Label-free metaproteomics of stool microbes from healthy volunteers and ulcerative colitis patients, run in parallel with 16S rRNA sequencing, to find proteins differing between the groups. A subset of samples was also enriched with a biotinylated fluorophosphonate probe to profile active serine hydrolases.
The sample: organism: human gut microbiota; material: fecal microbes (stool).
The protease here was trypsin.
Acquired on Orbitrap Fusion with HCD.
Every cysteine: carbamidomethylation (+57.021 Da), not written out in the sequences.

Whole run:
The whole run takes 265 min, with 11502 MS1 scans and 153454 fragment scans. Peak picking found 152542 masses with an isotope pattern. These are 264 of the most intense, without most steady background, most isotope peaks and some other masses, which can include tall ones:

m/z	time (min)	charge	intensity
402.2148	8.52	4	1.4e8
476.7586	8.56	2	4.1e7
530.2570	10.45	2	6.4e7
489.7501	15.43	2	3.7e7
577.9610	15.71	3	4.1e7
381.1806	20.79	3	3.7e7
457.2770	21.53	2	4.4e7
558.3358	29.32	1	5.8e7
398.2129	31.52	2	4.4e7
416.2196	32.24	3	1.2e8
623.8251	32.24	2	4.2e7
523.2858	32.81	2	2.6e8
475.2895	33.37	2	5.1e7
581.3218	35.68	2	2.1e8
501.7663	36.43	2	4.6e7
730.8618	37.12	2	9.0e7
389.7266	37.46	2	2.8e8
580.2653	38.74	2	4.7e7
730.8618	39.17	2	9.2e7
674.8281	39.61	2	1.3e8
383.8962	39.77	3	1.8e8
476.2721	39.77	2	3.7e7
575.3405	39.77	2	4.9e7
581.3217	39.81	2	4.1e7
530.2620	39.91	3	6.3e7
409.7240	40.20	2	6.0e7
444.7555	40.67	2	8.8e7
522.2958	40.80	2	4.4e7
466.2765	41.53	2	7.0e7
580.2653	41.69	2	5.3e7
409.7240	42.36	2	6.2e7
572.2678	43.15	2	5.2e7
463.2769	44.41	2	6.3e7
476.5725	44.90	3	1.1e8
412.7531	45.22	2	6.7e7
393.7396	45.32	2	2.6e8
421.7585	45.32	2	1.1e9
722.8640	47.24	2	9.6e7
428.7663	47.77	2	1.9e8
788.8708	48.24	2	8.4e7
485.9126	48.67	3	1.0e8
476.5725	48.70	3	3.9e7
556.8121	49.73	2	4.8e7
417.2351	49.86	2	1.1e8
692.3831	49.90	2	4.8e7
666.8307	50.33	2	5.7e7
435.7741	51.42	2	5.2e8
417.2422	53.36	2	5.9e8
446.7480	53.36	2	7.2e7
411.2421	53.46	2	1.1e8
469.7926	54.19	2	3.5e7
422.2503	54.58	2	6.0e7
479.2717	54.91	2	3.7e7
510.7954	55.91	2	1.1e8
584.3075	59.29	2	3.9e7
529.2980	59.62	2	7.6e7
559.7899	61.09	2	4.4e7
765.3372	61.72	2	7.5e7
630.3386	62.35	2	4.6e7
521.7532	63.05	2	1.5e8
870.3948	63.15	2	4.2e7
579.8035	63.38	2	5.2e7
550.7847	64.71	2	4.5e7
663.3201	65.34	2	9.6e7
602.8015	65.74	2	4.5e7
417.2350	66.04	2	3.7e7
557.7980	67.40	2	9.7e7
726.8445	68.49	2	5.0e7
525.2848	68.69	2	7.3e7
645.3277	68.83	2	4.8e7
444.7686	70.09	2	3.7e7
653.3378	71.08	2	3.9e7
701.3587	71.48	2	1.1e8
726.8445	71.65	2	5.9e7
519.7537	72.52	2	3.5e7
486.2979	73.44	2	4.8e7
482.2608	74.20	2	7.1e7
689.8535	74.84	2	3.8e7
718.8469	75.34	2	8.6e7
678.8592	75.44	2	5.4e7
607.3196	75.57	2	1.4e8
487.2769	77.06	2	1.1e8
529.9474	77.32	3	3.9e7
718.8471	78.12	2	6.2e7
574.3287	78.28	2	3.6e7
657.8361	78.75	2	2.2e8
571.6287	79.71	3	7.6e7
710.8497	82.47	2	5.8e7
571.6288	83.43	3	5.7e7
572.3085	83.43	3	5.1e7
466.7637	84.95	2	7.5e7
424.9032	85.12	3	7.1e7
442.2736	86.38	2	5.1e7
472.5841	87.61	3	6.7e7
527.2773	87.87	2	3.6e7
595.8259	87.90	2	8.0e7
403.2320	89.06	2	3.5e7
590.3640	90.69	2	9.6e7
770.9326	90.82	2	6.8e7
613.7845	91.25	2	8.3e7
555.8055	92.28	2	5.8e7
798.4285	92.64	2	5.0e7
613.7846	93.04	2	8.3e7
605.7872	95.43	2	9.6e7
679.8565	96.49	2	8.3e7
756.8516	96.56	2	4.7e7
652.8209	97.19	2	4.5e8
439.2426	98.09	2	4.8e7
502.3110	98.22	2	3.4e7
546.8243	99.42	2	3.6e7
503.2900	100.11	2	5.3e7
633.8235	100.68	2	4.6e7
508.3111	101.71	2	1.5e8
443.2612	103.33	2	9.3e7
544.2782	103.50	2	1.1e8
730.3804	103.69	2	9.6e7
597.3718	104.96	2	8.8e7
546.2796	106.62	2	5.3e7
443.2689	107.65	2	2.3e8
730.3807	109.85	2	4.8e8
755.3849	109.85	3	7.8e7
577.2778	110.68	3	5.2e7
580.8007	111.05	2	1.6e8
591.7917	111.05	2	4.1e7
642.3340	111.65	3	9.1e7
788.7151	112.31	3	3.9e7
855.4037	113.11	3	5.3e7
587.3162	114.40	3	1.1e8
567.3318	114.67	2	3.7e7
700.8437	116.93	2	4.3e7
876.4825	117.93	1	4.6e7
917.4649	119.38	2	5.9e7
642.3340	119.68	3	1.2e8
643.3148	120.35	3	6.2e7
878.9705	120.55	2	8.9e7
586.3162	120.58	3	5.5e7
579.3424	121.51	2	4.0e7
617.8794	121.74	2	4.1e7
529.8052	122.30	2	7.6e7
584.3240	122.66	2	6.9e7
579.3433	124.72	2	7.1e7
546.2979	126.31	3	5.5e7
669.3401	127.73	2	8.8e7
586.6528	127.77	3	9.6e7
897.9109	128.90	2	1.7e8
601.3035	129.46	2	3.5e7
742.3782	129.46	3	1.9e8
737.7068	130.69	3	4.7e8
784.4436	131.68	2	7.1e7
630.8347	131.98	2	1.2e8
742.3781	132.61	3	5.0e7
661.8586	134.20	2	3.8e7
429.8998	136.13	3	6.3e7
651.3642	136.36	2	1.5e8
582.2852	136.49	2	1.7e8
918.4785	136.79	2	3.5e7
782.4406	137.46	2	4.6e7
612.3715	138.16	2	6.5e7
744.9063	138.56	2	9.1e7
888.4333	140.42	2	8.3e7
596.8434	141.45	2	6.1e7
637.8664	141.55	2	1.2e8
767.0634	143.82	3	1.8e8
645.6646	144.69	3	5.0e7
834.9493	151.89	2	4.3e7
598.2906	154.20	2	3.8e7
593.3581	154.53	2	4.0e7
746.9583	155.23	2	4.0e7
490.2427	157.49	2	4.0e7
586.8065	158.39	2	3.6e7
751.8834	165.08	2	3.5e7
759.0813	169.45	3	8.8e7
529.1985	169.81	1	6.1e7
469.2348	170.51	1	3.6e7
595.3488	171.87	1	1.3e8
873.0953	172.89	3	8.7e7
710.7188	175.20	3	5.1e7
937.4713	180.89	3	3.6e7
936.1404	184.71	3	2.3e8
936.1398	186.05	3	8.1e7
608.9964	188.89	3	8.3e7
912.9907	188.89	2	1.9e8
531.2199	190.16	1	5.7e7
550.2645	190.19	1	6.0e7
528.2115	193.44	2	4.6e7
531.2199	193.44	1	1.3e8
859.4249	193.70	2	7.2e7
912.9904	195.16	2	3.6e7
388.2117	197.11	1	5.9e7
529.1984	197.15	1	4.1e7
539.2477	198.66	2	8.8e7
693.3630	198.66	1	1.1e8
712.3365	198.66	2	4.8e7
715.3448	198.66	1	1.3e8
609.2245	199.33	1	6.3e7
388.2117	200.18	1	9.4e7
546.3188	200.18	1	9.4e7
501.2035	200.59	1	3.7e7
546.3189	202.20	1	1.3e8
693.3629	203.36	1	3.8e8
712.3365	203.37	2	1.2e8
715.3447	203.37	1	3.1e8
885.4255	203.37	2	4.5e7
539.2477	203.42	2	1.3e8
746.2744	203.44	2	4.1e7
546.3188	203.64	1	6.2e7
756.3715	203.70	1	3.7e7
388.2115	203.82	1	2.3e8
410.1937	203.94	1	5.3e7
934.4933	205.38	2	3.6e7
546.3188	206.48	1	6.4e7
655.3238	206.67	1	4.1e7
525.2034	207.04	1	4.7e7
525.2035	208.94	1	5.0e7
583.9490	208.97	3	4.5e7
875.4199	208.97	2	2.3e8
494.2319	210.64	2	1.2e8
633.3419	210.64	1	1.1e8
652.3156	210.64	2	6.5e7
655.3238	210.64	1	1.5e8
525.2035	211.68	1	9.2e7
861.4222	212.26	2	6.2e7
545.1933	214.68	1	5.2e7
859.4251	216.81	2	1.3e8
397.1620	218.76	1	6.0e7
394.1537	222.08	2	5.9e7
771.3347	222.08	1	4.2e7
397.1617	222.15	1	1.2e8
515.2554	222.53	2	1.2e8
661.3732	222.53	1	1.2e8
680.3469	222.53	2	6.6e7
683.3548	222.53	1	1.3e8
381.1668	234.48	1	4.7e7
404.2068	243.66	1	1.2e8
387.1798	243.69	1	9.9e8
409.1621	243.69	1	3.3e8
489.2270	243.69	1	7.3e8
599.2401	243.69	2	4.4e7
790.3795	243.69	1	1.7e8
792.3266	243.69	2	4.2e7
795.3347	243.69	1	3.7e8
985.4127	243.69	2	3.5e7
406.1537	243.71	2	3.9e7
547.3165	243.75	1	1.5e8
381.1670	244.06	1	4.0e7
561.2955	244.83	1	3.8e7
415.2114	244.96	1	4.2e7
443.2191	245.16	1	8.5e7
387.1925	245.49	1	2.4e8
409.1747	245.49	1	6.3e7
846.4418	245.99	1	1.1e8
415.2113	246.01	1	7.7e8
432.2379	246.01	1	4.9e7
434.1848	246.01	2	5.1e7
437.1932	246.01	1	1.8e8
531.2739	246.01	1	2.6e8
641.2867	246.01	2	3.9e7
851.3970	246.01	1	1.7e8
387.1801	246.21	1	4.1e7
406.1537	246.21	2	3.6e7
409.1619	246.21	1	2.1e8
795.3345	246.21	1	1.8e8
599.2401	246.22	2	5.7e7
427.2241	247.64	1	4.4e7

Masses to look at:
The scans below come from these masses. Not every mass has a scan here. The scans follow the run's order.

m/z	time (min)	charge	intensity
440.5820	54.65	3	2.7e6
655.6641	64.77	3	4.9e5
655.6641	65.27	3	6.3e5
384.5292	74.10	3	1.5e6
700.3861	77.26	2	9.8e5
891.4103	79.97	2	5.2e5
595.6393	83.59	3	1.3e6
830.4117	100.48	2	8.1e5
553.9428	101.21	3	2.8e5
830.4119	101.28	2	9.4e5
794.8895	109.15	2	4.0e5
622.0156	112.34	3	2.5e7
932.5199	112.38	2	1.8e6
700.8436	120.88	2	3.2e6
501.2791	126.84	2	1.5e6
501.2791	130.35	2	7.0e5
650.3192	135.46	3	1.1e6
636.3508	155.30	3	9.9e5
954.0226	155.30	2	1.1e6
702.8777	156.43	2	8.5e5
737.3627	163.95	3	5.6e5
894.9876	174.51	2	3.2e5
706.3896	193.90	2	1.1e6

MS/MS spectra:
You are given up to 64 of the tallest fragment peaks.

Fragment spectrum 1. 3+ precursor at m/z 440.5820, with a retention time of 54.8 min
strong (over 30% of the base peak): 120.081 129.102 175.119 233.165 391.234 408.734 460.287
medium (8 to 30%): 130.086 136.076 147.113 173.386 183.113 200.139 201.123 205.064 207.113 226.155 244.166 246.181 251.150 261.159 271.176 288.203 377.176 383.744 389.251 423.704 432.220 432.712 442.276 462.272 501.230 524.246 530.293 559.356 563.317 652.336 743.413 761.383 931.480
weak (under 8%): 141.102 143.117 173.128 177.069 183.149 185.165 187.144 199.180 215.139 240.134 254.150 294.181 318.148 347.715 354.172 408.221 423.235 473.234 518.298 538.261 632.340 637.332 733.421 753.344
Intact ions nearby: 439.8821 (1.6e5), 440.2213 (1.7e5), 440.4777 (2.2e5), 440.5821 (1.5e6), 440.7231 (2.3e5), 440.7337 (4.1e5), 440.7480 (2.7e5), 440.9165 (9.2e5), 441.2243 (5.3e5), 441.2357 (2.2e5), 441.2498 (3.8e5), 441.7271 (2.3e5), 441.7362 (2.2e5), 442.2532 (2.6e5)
Candidates, best first:
1. FLKENEVATIR 99%
Ions assigned:
120.08 → imm(F)
175.12 → y1
233.17 → a2
261.16 → b2
271.18 → y2-NH3
288.20 → y2
389.25 → b3
442.28 → y4-H2O
460.29 → y4
501.23 → int(KENE)
518.30 → b4
530.29 → y9 2+
559.36 → y5
632.34 → b5
761.38 → b6
931.48 → b8

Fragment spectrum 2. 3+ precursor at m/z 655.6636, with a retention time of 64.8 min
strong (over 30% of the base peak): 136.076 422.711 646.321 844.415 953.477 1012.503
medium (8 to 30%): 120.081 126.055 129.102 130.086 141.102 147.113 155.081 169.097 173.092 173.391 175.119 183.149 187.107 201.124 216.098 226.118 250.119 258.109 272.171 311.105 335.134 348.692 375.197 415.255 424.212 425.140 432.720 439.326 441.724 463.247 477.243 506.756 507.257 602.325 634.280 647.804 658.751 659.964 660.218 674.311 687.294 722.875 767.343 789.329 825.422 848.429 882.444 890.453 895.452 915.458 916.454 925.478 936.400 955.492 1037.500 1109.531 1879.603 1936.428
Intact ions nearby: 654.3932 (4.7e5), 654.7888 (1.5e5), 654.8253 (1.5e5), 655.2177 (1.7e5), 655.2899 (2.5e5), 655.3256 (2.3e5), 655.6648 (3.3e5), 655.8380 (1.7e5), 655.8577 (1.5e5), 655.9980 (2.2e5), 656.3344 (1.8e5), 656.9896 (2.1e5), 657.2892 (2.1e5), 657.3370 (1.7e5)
Candidates, best first:
1. AGGGRDPLTGAPAPISDEQR 90%
Ions assigned:
141.10 → int(AP-CO)
169.10 → int(AP)
175.12 → y1
201.12 → int(IS)
226.12 → int(GAP)
258.11 → int(EQ)
422.71 → y7 2+
432.72 → b10-H2O 2+
441.72 → b10 2+
477.24 → b11 2+
506.76 → y9 2+
507.26 → y9 2+ M+1
634.28 → y5
825.42 → b9
844.42 → y7
882.44 → b10
890.45 → y17 2+
915.46 → y8
953.48 → b11
1012.50 → y9

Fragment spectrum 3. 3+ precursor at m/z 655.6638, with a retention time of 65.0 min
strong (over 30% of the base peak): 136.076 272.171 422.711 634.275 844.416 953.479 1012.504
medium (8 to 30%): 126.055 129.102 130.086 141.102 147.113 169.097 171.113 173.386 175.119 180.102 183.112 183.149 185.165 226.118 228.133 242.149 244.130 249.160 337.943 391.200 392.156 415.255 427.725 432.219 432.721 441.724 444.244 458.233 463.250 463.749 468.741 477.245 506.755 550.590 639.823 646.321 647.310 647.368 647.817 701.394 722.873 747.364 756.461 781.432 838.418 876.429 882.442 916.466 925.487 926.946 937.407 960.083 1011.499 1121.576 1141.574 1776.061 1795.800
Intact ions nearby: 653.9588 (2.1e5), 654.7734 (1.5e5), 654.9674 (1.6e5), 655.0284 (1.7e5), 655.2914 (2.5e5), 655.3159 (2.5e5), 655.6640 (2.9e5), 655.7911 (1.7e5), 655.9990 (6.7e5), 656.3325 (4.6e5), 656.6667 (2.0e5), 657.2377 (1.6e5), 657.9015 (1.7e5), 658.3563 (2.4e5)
The same precursor as scan 2 and at about the same time. Shared peaks include scan 2's b11, b11 2+, y1, y5, y7, y7 2+, y9 and y9 2+.
Candidates, best first:
1. AGGGRDPLTGAPAPISDEQR 90%
Ions assigned:
141.10 → int(AP-CO)
169.10 → int(AP)
175.12 → y1
226.12 → int(GAP)
422.71 → y7 2+
432.22 → y3
432.72 → b10-H2O 2+
441.72 → b10 2+
458.23 → y8 2+
477.25 → b11 2+
506.76 → y9 2+
634.28 → y5
747.36 → y6
844.42 → y7
882.44 → b10
925.49 → a11
953.48 → b11
1012.50 → y9
1121.58 → b13

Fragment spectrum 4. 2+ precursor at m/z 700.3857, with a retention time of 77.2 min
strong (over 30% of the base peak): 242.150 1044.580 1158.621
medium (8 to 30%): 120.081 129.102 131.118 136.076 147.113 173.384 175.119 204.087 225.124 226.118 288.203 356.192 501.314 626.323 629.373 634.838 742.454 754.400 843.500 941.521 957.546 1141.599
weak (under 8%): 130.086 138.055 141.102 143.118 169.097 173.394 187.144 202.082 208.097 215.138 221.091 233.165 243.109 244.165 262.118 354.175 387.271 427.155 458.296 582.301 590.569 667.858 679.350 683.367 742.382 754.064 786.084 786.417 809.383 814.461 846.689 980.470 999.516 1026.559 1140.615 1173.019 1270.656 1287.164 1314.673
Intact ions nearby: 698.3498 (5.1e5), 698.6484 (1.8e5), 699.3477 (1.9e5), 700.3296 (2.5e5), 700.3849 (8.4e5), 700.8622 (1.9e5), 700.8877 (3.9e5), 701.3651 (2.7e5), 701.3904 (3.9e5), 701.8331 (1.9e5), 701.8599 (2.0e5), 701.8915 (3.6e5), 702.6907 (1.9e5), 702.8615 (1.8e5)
Candidates, best first:
1. IQNSNTLQNVLR 99%
Ions assigned:
175.12 → y1
187.14 → int(TL-CO)
202.08 → int(NS)
215.14 → int(TL)
225.12 → b2-NH3
242.15 → b2
243.11 → int(QN)
288.20 → y2
356.19 → b3
387.27 → y3
501.31 → y4
629.37 → y5
634.84 → y11-H2O 2+
742.45 → y6
843.50 → y7
957.55 → y8
1026.56 → y9-H2O
1044.58 → y9
1140.62 → y10-H2O
1141.60 → y10-NH3
1158.62 → y10

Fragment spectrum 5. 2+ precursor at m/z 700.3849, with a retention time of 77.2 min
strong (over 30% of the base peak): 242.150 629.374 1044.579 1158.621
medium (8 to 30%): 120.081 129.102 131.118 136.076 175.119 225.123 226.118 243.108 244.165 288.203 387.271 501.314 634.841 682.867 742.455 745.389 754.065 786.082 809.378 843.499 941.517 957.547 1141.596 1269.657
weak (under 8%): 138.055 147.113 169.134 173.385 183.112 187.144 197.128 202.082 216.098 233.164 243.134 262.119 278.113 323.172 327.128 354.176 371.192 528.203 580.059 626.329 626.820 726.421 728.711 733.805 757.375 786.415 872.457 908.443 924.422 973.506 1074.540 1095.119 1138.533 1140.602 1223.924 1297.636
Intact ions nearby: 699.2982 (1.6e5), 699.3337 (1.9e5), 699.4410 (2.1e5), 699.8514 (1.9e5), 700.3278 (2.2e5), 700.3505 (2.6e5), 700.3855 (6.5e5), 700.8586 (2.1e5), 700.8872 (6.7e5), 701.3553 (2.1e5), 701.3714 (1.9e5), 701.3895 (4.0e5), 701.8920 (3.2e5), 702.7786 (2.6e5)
The same precursor as scan 4 and at about the same time. Recurring here: scan 4's y3, y4, y5, y6, y7, y8, y9 and y10.
Candidates, best first:
1. IQNSNTLQNVLR 99%
Ions assigned:
175.12 → y1
202.08 → int(NS)
216.10 → int(NT)
225.12 → b2-NH3
242.15 → b2
243.11 → int(QN)
288.20 → y2
387.27 → y3
501.31 → y4
629.37 → y5
634.84 → y11-H2O 2+
742.46 → y6
843.50 → y7
957.55 → y8
1044.58 → y9
1140.60 → y10-H2O
1141.60 → y10-NH3
1158.62 → y10
1269.66 → y11-NH3

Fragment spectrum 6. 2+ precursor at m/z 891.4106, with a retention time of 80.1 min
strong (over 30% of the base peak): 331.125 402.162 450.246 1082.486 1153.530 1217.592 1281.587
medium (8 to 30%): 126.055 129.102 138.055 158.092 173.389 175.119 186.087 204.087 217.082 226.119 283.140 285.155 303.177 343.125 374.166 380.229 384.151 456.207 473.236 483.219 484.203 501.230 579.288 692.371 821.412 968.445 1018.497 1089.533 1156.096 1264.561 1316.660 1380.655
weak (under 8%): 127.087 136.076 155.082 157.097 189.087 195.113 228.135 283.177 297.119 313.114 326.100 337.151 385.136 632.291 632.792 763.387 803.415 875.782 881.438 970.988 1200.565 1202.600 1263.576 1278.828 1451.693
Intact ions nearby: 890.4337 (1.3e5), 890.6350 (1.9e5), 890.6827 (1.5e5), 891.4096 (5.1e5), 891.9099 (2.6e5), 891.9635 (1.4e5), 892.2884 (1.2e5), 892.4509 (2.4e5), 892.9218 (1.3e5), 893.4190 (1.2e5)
Candidates, best first:
1. SENAVQANM(+15.99)ELEFQR 99%
Ions assigned:
158.09 → y1-NH3
175.12 → y1
186.09 → int(NA)
189.09 → a2
217.08 → b2
228.14 → int(VQ)
285.16 → int(NAV)
303.18 → y2
313.11 → b3-H2O
331.13 → b3
374.17 → a4
384.15 → b4-H2O
385.14 → b4-NH3
402.16 → b4
450.25 → y3
473.24 → a5
483.22 → b5-H2O
484.20 → b5-NH3
501.23 → b5
579.29 → y4
632.29 → y10-H2O 2+
632.79 → y10-H2O 2+ M+1
692.37 → y5
821.41 → y6
968.45 → y7
1018.50 → y8-CH4SO
1082.49 → y8
1089.53 → y9-CH4SO
1153.53 → y9
1217.59 → y10-CH4SO
1263.58 → y10-H2O
1264.56 → y10-NH3
1281.59 → y10
1316.66 → y11-CH4SO
1380.66 → y11
1451.69 → y12

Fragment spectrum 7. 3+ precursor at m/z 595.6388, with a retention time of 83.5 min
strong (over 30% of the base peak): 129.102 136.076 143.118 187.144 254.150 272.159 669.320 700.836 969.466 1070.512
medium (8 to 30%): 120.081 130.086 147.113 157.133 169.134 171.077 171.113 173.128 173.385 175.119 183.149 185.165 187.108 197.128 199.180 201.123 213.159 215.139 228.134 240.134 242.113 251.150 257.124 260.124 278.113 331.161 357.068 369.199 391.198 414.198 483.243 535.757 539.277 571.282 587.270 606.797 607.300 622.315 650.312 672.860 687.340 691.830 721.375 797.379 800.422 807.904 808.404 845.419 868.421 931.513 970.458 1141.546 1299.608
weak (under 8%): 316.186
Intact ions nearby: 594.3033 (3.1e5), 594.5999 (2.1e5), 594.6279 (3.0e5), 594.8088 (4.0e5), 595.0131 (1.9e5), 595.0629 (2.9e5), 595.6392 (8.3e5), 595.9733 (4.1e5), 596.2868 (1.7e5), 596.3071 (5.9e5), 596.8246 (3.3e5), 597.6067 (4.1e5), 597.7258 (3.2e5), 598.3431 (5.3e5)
Candidates, best first:
1. GITITSAATTAQWNGHR 99%
Ions assigned:
143.12 → a2
171.11 → b2
175.12 → y1
187.14 → int(IT-CO)
197.13 → int(IT-H2O)
215.14 → int(IT)
242.11 → int(TSA-H2O)
254.15 → b3-H2O
260.12 → int(TSA)
272.16 → b3
316.19 → int(TIT)
331.16 → int(TSAA)
369.20 → y3
483.24 → y4
535.76 → y9 2+
571.28 → y10 2+
606.80 → y11 2+
607.30 → y11 2+ M+1
650.31 → y12 2+
669.32 → y5
691.83 → y13-H2O 2+
700.84 → y13 2+
797.38 → y6
807.90 → y15 2+
808.40 → y15 2+ M+1
868.42 → y7
969.47 → y8
1070.51 → y9
1141.55 → y10
1299.61 → y12

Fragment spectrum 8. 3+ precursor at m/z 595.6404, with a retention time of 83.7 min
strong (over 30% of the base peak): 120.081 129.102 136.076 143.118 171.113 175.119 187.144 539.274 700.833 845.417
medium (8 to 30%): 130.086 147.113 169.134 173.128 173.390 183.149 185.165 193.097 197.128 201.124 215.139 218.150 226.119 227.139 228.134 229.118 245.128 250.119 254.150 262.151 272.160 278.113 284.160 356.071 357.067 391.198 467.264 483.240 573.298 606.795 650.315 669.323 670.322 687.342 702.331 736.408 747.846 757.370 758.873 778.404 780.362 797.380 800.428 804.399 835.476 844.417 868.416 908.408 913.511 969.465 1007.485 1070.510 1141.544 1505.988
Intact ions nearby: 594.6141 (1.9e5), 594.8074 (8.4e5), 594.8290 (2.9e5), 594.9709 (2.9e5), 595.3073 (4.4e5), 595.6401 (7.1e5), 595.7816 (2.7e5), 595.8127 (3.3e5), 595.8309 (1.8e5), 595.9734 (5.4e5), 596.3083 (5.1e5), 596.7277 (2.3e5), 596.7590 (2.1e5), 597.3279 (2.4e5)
Same precursor as scan 7 and at about the same time. The peaks in common include that scan's y6, y7, y8, y9, y10, y11 2+, y12 2+ and y13 2+.
Candidates, best first:
1. GITITSAATTAQWNGHR 99%
Ions assigned:
143.12 → a2
171.11 → b2
175.12 → y1
254.15 → b3-H2O
272.16 → b3
483.24 → y4
606.80 → y11 2+
650.32 → y12 2+
669.32 → y5
700.83 → y13 2+
757.37 → y14 2+
797.38 → y6
868.42 → y7
969.47 → y8
1070.51 → y9
1141.54 → y10

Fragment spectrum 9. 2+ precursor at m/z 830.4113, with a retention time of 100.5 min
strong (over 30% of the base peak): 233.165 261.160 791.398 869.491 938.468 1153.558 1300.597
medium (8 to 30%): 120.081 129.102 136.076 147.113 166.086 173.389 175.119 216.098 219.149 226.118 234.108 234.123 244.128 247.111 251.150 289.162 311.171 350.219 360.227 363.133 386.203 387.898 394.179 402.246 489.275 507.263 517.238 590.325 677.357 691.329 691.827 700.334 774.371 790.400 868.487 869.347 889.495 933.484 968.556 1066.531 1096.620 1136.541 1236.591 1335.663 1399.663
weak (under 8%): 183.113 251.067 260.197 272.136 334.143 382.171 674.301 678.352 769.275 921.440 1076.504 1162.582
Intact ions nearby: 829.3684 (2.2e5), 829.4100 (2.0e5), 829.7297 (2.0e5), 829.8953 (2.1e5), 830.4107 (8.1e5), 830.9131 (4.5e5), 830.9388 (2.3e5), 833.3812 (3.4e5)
Candidates, best first:
1. IFVM(+15.99)SQFNSTSLNR 99%
Ions assigned:
120.08 → imm(F)
175.12 → y1
216.10 → int(SQ)
233.17 → a2
247.11 → int(VM(+15.99))
261.16 → b2
272.14 → y2-NH3
289.16 → y2
334.14 → int(VM(+15.99)S)
360.23 → b3
363.13 → int(M(+15.99)SQ)
394.18 → int(FVM(+15.99))
402.25 → y3
489.28 → y4
507.26 → b4
590.33 → y5
677.36 → y6
691.33 → y12-H2O 2+
691.83 → y12-NH3 2+
700.33 → y12 2+
774.37 → y7-NH3
791.40 → y7
921.44 → y8-NH3
938.47 → y8
1066.53 → y9
1136.54 → y10-NH3
1153.56 → y10
1236.59 → y11-CH4SO
1300.60 → y11
1335.66 → y12-CH4SO
1399.66 → y12

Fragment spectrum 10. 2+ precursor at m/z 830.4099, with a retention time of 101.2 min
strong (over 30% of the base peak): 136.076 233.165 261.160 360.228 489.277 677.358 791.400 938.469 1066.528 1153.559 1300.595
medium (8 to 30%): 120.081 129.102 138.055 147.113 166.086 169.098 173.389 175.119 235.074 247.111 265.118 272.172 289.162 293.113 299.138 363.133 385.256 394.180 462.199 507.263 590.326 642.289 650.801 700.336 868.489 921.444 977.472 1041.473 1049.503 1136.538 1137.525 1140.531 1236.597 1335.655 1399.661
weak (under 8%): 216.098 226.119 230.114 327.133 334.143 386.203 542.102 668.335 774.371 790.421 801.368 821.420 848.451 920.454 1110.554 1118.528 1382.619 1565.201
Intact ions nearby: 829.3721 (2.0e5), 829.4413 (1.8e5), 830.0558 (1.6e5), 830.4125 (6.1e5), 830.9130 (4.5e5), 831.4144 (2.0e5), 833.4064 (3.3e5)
Same precursor as scan 9. Recurring here: that scan's y6, y7, y8, y9, y10, y11, y12 and y12 2+.
Candidates, best first:
1. IFVM(+15.99)SQFNSTSLNR 99%
Ions assigned:
120.08 → imm(F)
175.12 → y1
216.10 → int(SQ)
233.17 → a2
235.07 → int(M(+15.99)S)
247.11 → int(VM(+15.99))
261.16 → b2
289.16 → y2
334.14 → int(VM(+15.99)S)
360.23 → b3
363.13 → int(M(+15.99)SQ)
394.18 → int(FVM(+15.99))
462.20 → int(VM(+15.99)SQ)
489.28 → y4
507.26 → b4
590.33 → y5
642.29 → y11-NH3 2+
650.80 → y11 2+
668.34 → y12-CH4SO 2+
677.36 → y6
700.34 → y12 2+
774.37 → y7-NH3
791.40 → y7
920.45 → y8-H2O
921.44 → y8-NH3
938.47 → y8
1049.50 → y9-NH3
1066.53 → y9
1136.54 → y10-NH3
1153.56 → y10
1236.60 → y11-CH4SO
1300.60 → y11
1399.66 → y12

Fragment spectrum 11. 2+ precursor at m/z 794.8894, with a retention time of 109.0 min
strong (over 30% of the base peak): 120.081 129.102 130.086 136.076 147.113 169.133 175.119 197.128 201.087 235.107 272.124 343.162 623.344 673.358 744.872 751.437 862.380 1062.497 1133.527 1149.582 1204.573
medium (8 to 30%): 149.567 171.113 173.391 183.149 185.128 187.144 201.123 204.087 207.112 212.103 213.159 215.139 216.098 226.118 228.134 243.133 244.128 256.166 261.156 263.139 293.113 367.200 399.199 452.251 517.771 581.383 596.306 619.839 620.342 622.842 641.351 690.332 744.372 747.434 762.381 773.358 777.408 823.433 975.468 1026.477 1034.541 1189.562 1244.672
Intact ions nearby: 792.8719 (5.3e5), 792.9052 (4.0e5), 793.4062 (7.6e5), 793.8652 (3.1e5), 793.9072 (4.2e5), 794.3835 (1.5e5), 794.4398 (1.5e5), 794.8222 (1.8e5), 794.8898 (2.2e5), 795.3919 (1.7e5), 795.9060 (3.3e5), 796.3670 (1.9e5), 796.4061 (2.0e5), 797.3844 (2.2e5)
Candidates, best first:
1. AEALAASLGDNTNWR 99%
Ions assigned:
175.12 → y1
201.09 → b2
244.13 → a3
256.17 → int(ALA)
272.12 → b3
367.20 → b4-H2O
596.31 → b7-H2O
690.33 → y5
862.38 → y7
975.47 → y8
1062.50 → y9
1133.53 → y10
1204.57 → y11

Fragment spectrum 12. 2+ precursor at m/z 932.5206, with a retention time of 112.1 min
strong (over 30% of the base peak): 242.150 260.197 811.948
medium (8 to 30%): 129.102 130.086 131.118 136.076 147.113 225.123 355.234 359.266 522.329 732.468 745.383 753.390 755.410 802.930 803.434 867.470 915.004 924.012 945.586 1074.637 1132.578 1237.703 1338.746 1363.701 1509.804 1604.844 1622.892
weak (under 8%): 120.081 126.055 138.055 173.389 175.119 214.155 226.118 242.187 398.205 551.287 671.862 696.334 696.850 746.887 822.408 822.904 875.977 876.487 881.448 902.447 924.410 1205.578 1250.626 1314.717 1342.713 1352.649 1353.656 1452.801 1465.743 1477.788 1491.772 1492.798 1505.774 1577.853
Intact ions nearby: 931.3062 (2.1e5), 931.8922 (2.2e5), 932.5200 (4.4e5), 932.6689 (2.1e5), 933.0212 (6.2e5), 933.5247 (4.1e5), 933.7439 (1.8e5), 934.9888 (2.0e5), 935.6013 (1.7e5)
Candidates, best first:
1. IQIGNTYEGRPIYVLK 99%
Ions assigned:
129.10 → y1-H2O
130.09 → y1-NH3
136.08 → imm(Y)
147.11 → y1
214.16 → a2
225.12 → b2-NH3
242.15 → b2
242.19 → y2-H2O
260.20 → y2
355.23 → b3
359.27 → y3
522.33 → y4
671.86 → b12 2+
732.47 → y6
746.89 → y13-NH3 2+
753.39 → b13 2+
755.41 → y13 2+
802.93 → b14 2+
803.43 → y14-NH3 2+
811.95 → y14 2+
867.47 → y15-NH3 2+
875.98 → y15 2+
924.01 → precursor-NH3 2+
945.59 → y8
1074.64 → y9
1132.58 → b10
1237.70 → y10
1314.72 → a12
1338.75 → y11
1342.71 → b12
1452.80 → y12
1477.79 → a13
1492.80 → y13-NH3
1505.77 → b13
1509.80 → y13
1604.84 → b14
1622.89 → y14

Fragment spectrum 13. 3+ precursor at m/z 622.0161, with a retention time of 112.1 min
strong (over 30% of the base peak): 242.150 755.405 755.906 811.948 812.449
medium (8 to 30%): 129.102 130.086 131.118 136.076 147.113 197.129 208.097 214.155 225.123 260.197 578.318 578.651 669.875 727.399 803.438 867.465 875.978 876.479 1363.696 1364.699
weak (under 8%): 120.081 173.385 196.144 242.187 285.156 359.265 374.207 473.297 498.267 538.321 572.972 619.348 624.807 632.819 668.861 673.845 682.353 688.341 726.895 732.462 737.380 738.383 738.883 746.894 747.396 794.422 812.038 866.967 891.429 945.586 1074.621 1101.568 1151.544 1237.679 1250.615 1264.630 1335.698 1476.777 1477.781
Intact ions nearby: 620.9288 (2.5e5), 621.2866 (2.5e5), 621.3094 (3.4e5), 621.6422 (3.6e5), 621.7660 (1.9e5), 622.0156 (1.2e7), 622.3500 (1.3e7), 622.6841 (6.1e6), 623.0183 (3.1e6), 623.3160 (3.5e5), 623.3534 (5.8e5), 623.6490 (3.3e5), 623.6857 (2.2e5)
The same neutral mass as scan 12, at another charge and at about the same time. The peaks in common include that scan's y2, y3, y6, y8, y9, y13 2+, y14 2+ and y15 2+.
Candidates, best first:
1. IQIGNTYEGRPIYVLK 99%
Ions assigned:
129.10 → y1-H2O
130.09 → y1-NH3
136.08 → imm(Y)
147.11 → y1
214.16 → a2
225.12 → b2-NH3
242.15 → b2
242.19 → y2-H2O
260.20 → y2
285.16 → int(IGN)
359.27 → y3
374.21 → int(PIY)
473.30 → y8 2+
619.35 → y10 2+
669.88 → y11 2+
726.90 → y12 2+
732.46 → y6
746.89 → y13-NH3 2+
747.40 → y13-NH3 2+ M+1
755.41 → y13 2+
755.91 → y13 2+ M+1
803.44 → y14-NH3 2+
811.95 → y14 2+
812.45 → y14 2+ M+1
866.97 → y15-H2O 2+
867.47 → y15-NH3 2+
875.98 → y15 2+
876.48 → y15 2+ M+1
945.59 → y8
1074.62 → y9

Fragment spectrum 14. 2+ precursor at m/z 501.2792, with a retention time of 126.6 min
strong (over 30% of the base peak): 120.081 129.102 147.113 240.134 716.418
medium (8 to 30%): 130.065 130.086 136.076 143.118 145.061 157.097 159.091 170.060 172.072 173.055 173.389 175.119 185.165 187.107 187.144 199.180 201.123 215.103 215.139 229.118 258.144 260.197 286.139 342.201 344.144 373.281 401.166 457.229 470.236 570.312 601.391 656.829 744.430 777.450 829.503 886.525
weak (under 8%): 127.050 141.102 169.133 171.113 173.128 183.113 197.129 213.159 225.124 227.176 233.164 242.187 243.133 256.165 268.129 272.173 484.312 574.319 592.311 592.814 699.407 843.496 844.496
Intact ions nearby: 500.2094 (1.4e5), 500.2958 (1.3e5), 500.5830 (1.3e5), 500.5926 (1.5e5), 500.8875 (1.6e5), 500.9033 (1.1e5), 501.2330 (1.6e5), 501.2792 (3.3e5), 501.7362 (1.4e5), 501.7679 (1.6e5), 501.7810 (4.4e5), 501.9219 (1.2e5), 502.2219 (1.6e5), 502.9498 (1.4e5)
Candidates, best first:
1. DGIDVELLK 99%
Ions assigned:
129.10 → y1-H2O
130.09 → y1-NH3
145.06 → a2
147.11 → y1
173.06 → b2
242.19 → y2-H2O
258.14 → a3
260.20 → y2
268.13 → b3-H2O
286.14 → b3
342.20 → int(VEL)
344.14 → int(DVE)
373.28 → y3
401.17 → b4
457.23 → int(IDVE)
484.31 → y4-H2O
601.39 → y5
716.42 → y6
829.50 → y7
886.53 → y8

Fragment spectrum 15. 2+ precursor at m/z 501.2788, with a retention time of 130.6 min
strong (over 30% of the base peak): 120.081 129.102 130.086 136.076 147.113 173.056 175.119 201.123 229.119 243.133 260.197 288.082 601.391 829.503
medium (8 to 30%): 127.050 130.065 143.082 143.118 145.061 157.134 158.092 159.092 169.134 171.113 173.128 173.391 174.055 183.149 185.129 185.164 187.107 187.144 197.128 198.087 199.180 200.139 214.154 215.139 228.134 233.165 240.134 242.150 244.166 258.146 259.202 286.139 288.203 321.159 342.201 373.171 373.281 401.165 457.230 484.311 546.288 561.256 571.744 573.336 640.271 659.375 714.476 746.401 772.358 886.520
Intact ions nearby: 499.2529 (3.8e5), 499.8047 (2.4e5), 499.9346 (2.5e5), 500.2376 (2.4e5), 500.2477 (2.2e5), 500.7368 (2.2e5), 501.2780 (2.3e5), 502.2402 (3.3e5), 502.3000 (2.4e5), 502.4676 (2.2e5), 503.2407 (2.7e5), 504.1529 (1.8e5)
The same precursor as scan 14, but 4 min later. The peaks in common include that scan's b3, b4, y1, y2, y3, y5, y7 and y8.
Candidates, best first:
1. DGIDVELLK 99%
Ions assigned:
129.10 → y1-H2O
130.09 → y1-NH3
145.06 → a2
147.11 → y1
173.06 → b2
258.15 → a3
260.20 → y2
286.14 → b3
342.20 → int(VEL)
373.17 → a4
373.28 → y3
401.17 → b4
457.23 → int(IDVE)
484.31 → y4-H2O
601.39 → y5
829.50 → y7
886.52 → y8

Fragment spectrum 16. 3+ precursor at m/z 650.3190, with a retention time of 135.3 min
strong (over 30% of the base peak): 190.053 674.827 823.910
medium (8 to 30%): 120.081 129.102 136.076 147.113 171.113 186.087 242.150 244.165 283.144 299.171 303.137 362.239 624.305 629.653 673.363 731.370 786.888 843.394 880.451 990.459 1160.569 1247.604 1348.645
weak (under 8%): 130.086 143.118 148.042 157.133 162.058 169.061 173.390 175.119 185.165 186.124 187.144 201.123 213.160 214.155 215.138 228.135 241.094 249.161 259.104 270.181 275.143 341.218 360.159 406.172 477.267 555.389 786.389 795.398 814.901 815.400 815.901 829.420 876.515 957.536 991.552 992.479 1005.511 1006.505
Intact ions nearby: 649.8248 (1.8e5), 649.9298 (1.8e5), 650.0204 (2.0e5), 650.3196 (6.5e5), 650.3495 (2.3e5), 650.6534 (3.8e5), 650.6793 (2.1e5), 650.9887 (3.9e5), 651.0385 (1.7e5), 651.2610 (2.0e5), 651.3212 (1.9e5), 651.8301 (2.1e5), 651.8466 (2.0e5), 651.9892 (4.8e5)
Candidates, best first:
1. (+42.01)-M(+15.99)IGQITSGLFGGHDDSKK 99%
Ions assigned:
120.08 → imm(F)
129.10 → y1-H2O
130.09 → y1-NH3
143.12 → int(IG-CO)
147.11 → y1
162.06 → a1
171.11 → int(IG)
186.09 → int(GQ)
187.14 → int(IT-CO)
190.05 → b1
214.16 → int(QI-CO)
215.14 → int(IT)
242.15 → int(QI)
275.14 → a2
299.17 → int(IGQ)
303.14 → b2
360.16 → b3
362.24 → y3
477.27 → y4
624.31 → y12 2+
674.83 → y13 2+
731.37 → y14 2+
786.89 → y15-NH3 2+
795.40 → y15 2+
814.90 → y16-H2O 2+
815.40 → y16-NH3 2+
815.90 → y16-NH3 2+ M+1
823.91 → y16 2+
843.39 → y8
880.45 → y17 2+
990.46 → y9
1160.57 → y11
1247.60 → y12
1348.65 → y13

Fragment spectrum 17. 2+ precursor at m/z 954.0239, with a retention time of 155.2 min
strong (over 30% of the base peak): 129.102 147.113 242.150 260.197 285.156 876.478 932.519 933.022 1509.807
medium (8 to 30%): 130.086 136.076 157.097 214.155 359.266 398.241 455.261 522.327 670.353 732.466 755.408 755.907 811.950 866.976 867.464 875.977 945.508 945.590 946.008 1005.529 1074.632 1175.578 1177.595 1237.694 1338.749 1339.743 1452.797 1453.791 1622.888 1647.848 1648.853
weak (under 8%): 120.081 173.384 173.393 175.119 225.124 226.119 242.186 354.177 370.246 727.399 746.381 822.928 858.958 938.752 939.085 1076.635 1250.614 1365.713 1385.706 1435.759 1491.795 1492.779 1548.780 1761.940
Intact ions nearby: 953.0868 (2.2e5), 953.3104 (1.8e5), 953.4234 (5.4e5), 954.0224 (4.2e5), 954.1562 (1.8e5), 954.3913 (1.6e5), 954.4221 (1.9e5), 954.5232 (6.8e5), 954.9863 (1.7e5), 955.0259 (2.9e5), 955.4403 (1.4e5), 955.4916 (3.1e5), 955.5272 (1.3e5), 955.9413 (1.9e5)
Compared with scan 12, this peptide measures about 43.01 Da heavier. The peaks in common include that scan's y10, y11, y12, y13, y13 2+, y14, y14 2+ and y15 2+. Shifted by that mass: that scan's b2 to 285.16, b3 to 398.24, b10 to 1175.58, b12 to 1385.71, b13 to 1548.78.
Candidates, best first:
1. (+43.01)-IQIGNTYEGRPIYVLK 90%
Ions assigned:
129.10 → a1
130.09 → y1-NH3
136.08 → imm(Y)
147.11 → y1
157.10 → b1
214.16 → int(QI-CO)
242.15 → int(QI)
242.19 → y2-H2O
260.20 → y2
285.16 → b2
359.27 → y3
370.25 → a3
398.24 → b3
455.26 → b4
522.33 → y4
670.35 → b6
732.47 → y6
755.41 → y13 2+
755.91 → y13 2+ M+1
811.95 → y14 2+
866.98 → y15-H2O 2+
867.46 → y15-NH3 2+
875.98 → y15 2+
876.48 → y15 2+ M+1
945.51 → precursor-NH3 2+
945.59 → y8
1074.63 → y9
1175.58 → b10
1237.69 → y10
1338.75 → y11
1339.74 → y11 M+1
1385.71 → b12
1435.76 → y12-NH3
1452.80 → y12
1453.79 → y12 M+1
1491.80 → y13-H2O
1492.78 → y13-NH3
1509.81 → y13
1548.78 → b13
1622.89 → y14
1647.85 → b14
1648.85 → b14 M+1

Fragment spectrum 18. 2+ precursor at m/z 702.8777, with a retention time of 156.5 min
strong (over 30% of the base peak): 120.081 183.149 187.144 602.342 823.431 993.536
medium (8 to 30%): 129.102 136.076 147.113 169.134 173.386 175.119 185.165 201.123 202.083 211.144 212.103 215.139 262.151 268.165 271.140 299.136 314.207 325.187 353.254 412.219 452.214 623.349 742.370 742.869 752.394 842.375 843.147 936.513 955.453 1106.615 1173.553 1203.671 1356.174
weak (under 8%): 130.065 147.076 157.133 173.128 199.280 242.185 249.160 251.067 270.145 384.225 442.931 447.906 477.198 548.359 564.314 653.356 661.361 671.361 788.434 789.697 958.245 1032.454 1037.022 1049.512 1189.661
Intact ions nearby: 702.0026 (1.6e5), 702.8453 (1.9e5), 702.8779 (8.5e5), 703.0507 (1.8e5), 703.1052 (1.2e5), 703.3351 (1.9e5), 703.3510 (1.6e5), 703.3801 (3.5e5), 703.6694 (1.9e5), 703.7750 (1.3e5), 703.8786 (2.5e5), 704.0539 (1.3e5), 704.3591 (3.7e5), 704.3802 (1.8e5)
Candidates, best first:
1. SNPLGLAEFTLSR 99%
Ions assigned:
120.08 → imm(F)
173.13 → int(LS-CO)
175.12 → y1
183.15 → int(PL-CO)
187.14 → int(TL-CO)
201.12 → int(LS)
202.08 → b2
211.14 → int(PL)
212.10 → int(NP)
215.14 → int(TL)
262.15 → y2
268.17 → int(PLG)
271.14 → a3
299.14 → b3
325.19 → int(NPL)
384.23 → a4
412.22 → b4
452.21 → b5-NH3
564.31 → b6-H2O
602.34 → y11 2+
623.35 → y5
653.36 → b7
752.39 → y6
823.43 → y7
936.51 → y8
993.54 → y9
1106.62 → y10
1203.67 → y11

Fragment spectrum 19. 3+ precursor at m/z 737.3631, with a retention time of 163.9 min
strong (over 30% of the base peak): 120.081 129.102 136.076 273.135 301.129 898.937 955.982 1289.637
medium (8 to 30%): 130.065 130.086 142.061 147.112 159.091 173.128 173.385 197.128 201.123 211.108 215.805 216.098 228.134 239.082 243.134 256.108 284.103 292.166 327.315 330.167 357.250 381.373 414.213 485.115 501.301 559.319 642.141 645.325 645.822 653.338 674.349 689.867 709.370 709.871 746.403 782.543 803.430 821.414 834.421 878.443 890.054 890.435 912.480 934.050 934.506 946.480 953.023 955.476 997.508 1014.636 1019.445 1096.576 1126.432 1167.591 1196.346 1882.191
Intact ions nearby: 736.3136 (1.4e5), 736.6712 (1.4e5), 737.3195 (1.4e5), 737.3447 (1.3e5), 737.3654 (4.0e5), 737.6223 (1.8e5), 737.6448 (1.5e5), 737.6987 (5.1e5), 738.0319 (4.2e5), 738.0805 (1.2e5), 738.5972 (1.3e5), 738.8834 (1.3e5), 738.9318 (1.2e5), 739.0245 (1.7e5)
Candidates, best first:
1. NWLESYKPEELFDANGAVK 99%
Ions assigned:
120.08 → imm(F)
129.10 → y1-H2O
130.09 → y1-NH3
136.08 → imm(Y)
147.11 → y1
159.09 → imm(W)
228.13 → int(GAV)
243.13 → int(LE)
273.14 → a2
284.10 → b2-NH3
292.17 → int(YK)
301.13 → b2
330.17 → int(LES)
414.21 → b3
559.32 → y6
645.33 → y12 2+
645.82 → y12 2+ M+1
674.35 → y7
709.37 → y13 2+
709.87 → y13 2+ M+1
821.41 → y8
834.42 → y15 2+
890.44 → y16-NH3 2+
898.94 → y16 2+
934.51 → y9
946.48 → y17-H2O 2+
955.48 → y17 2+
955.98 → y17 2+ M+1
1289.64 → y12

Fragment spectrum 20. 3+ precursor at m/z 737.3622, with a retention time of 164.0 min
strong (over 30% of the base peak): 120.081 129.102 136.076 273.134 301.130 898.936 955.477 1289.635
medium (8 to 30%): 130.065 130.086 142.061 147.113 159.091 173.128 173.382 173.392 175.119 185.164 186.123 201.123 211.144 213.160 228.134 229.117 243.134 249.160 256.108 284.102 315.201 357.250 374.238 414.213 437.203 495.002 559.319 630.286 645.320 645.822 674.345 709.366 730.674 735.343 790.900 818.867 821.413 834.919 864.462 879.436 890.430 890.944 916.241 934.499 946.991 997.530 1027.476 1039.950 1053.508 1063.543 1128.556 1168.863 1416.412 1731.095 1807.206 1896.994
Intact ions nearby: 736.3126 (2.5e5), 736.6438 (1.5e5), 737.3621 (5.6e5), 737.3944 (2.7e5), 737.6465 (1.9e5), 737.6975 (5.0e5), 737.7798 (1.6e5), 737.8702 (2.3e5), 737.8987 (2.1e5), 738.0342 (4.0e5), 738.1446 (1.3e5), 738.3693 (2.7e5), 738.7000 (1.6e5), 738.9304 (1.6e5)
The same precursor as scan 19 and at about the same time. The peaks in common include scan 19's y7, y8, y9, y12, y12 2+, y13 2+, y16 2+ and y17 2+.
Candidates, best first:
1. NWLESYKPEELFDANGAVK 99%
Ions assigned:
120.08 → imm(F)
129.10 → y1-H2O
130.09 → y1-NH3
136.08 → imm(Y)
147.11 → y1
159.09 → imm(W)
228.13 → int(GAV)
243.13 → int(LE)
273.13 → a2
284.10 → b2-NH3
301.13 → b2
374.24 → y4
414.21 → b3
559.32 → y6
630.29 → b5
645.32 → y12 2+
645.82 → y12 2+ M+1
674.35 → y7
709.37 → y13 2+
790.90 → y14 2+
821.41 → y8
890.43 → y16-NH3 2+
898.94 → y16 2+
934.50 → y9
955.48 → y17 2+
1063.54 → y10
1289.64 → y12

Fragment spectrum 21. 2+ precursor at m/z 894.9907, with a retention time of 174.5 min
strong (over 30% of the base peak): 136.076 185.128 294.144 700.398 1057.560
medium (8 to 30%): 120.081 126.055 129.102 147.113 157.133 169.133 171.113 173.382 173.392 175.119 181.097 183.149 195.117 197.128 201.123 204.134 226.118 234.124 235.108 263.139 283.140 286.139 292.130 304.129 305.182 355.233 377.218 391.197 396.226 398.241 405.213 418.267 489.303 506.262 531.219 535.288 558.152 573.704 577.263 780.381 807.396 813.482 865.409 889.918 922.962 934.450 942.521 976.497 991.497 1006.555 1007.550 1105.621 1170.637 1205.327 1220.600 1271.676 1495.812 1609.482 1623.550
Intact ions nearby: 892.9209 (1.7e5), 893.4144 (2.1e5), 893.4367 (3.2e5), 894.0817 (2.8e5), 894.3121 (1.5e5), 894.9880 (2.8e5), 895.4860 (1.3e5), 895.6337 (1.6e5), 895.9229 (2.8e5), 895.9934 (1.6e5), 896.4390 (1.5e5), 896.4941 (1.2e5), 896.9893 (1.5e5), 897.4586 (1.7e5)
Candidates, best first:
1. IALGYTLDEIPNAITGK 99%
Ions assigned:
129.10 → y1-H2O
136.08 → imm(Y)
147.11 → y1
157.13 → a2
185.13 → b2
204.13 → y2
283.14 → int(PNA)
305.18 → y3
355.23 → b4
396.23 → int(IPNA)
398.24 → y8-H2O 2+
405.21 → int(ALGY)
418.27 → y4
489.30 → y5
700.40 → y7
813.48 → y8
942.52 → y9
976.50 → b9
1057.56 → y10
1170.64 → y11
1271.68 → y12

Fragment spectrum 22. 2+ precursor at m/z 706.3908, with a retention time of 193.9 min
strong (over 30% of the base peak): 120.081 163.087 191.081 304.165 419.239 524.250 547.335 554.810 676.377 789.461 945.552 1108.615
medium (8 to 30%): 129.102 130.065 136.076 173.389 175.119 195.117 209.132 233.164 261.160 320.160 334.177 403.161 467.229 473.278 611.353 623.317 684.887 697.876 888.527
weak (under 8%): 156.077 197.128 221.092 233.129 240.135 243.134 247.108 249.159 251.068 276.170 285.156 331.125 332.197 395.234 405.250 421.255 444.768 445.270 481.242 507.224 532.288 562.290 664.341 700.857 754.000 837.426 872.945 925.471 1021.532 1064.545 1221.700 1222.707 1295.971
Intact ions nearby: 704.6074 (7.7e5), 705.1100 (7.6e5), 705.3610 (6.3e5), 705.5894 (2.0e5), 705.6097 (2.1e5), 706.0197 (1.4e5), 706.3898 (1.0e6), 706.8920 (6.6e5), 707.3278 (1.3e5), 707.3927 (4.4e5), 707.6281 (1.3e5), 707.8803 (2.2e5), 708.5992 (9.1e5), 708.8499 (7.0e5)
Candidates, best first:
1. (+43.01)-FIYGVLEKPFR 90%
Ions assigned:
120.08 → imm(F)
136.08 → imm(Y)
163.09 → a1
175.12 → y1
191.08 → b1
221.09 → int(YG)
243.13 → int(LE)
276.17 → a2
304.17 → b2
320.16 → int(YGV)
334.18 → int(IYG)
395.23 → y6 2+
419.24 → y3
444.77 → y7 2+
445.27 → y7 2+ M+1
467.23 → b3
473.28 → y8 2+
524.25 → b4
547.34 → y4
554.81 → y9 2+
611.35 → y10 2+
623.32 → b5
676.38 → y5
697.88 → precursor-NH3 2+
789.46 → y6
888.53 → y7
945.55 → y8
1108.62 → y9
1221.70 → y10
1222.71 → y10 M+1

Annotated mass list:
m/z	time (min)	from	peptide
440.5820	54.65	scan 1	FLKENEVATIR
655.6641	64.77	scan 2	AGGGRDPLTGAPAPISDEQR
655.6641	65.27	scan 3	AGGGRDPLTGAPAPISDEQR
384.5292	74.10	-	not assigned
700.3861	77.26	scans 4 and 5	IQNSNTLQNVLR
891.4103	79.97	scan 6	SENAVQANM(+15.99)ELEFQR
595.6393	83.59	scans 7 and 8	GITITSAATTAQWNGHR
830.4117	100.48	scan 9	IFVM(+15.99)SQFNSTSLNR
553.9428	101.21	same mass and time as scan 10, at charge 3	IFVM(+15.99)SQFNSTSLNR
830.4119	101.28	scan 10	IFVM(+15.99)SQFNSTSLNR
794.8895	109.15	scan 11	AEALAASLGDNTNWR
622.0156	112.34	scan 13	IQIGNTYEGRPIYVLK
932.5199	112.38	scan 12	IQIGNTYEGRPIYVLK
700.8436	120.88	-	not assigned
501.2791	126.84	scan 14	DGIDVELLK
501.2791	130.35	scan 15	DGIDVELLK
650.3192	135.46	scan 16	(+42.01)-M(+15.99)IGQITSGLFGGHDDSKK
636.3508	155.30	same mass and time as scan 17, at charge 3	(+43.01)-IQIGNTYEGRPIYVLK
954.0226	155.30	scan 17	(+43.01)-IQIGNTYEGRPIYVLK
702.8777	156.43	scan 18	SNPLGLAEFTLSR
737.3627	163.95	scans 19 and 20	NWLESYKPEELFDANGAVK
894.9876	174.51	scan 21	IALGYTLDEIPNAITGK
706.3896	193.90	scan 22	(+43.01)-FIYGVLEKPFR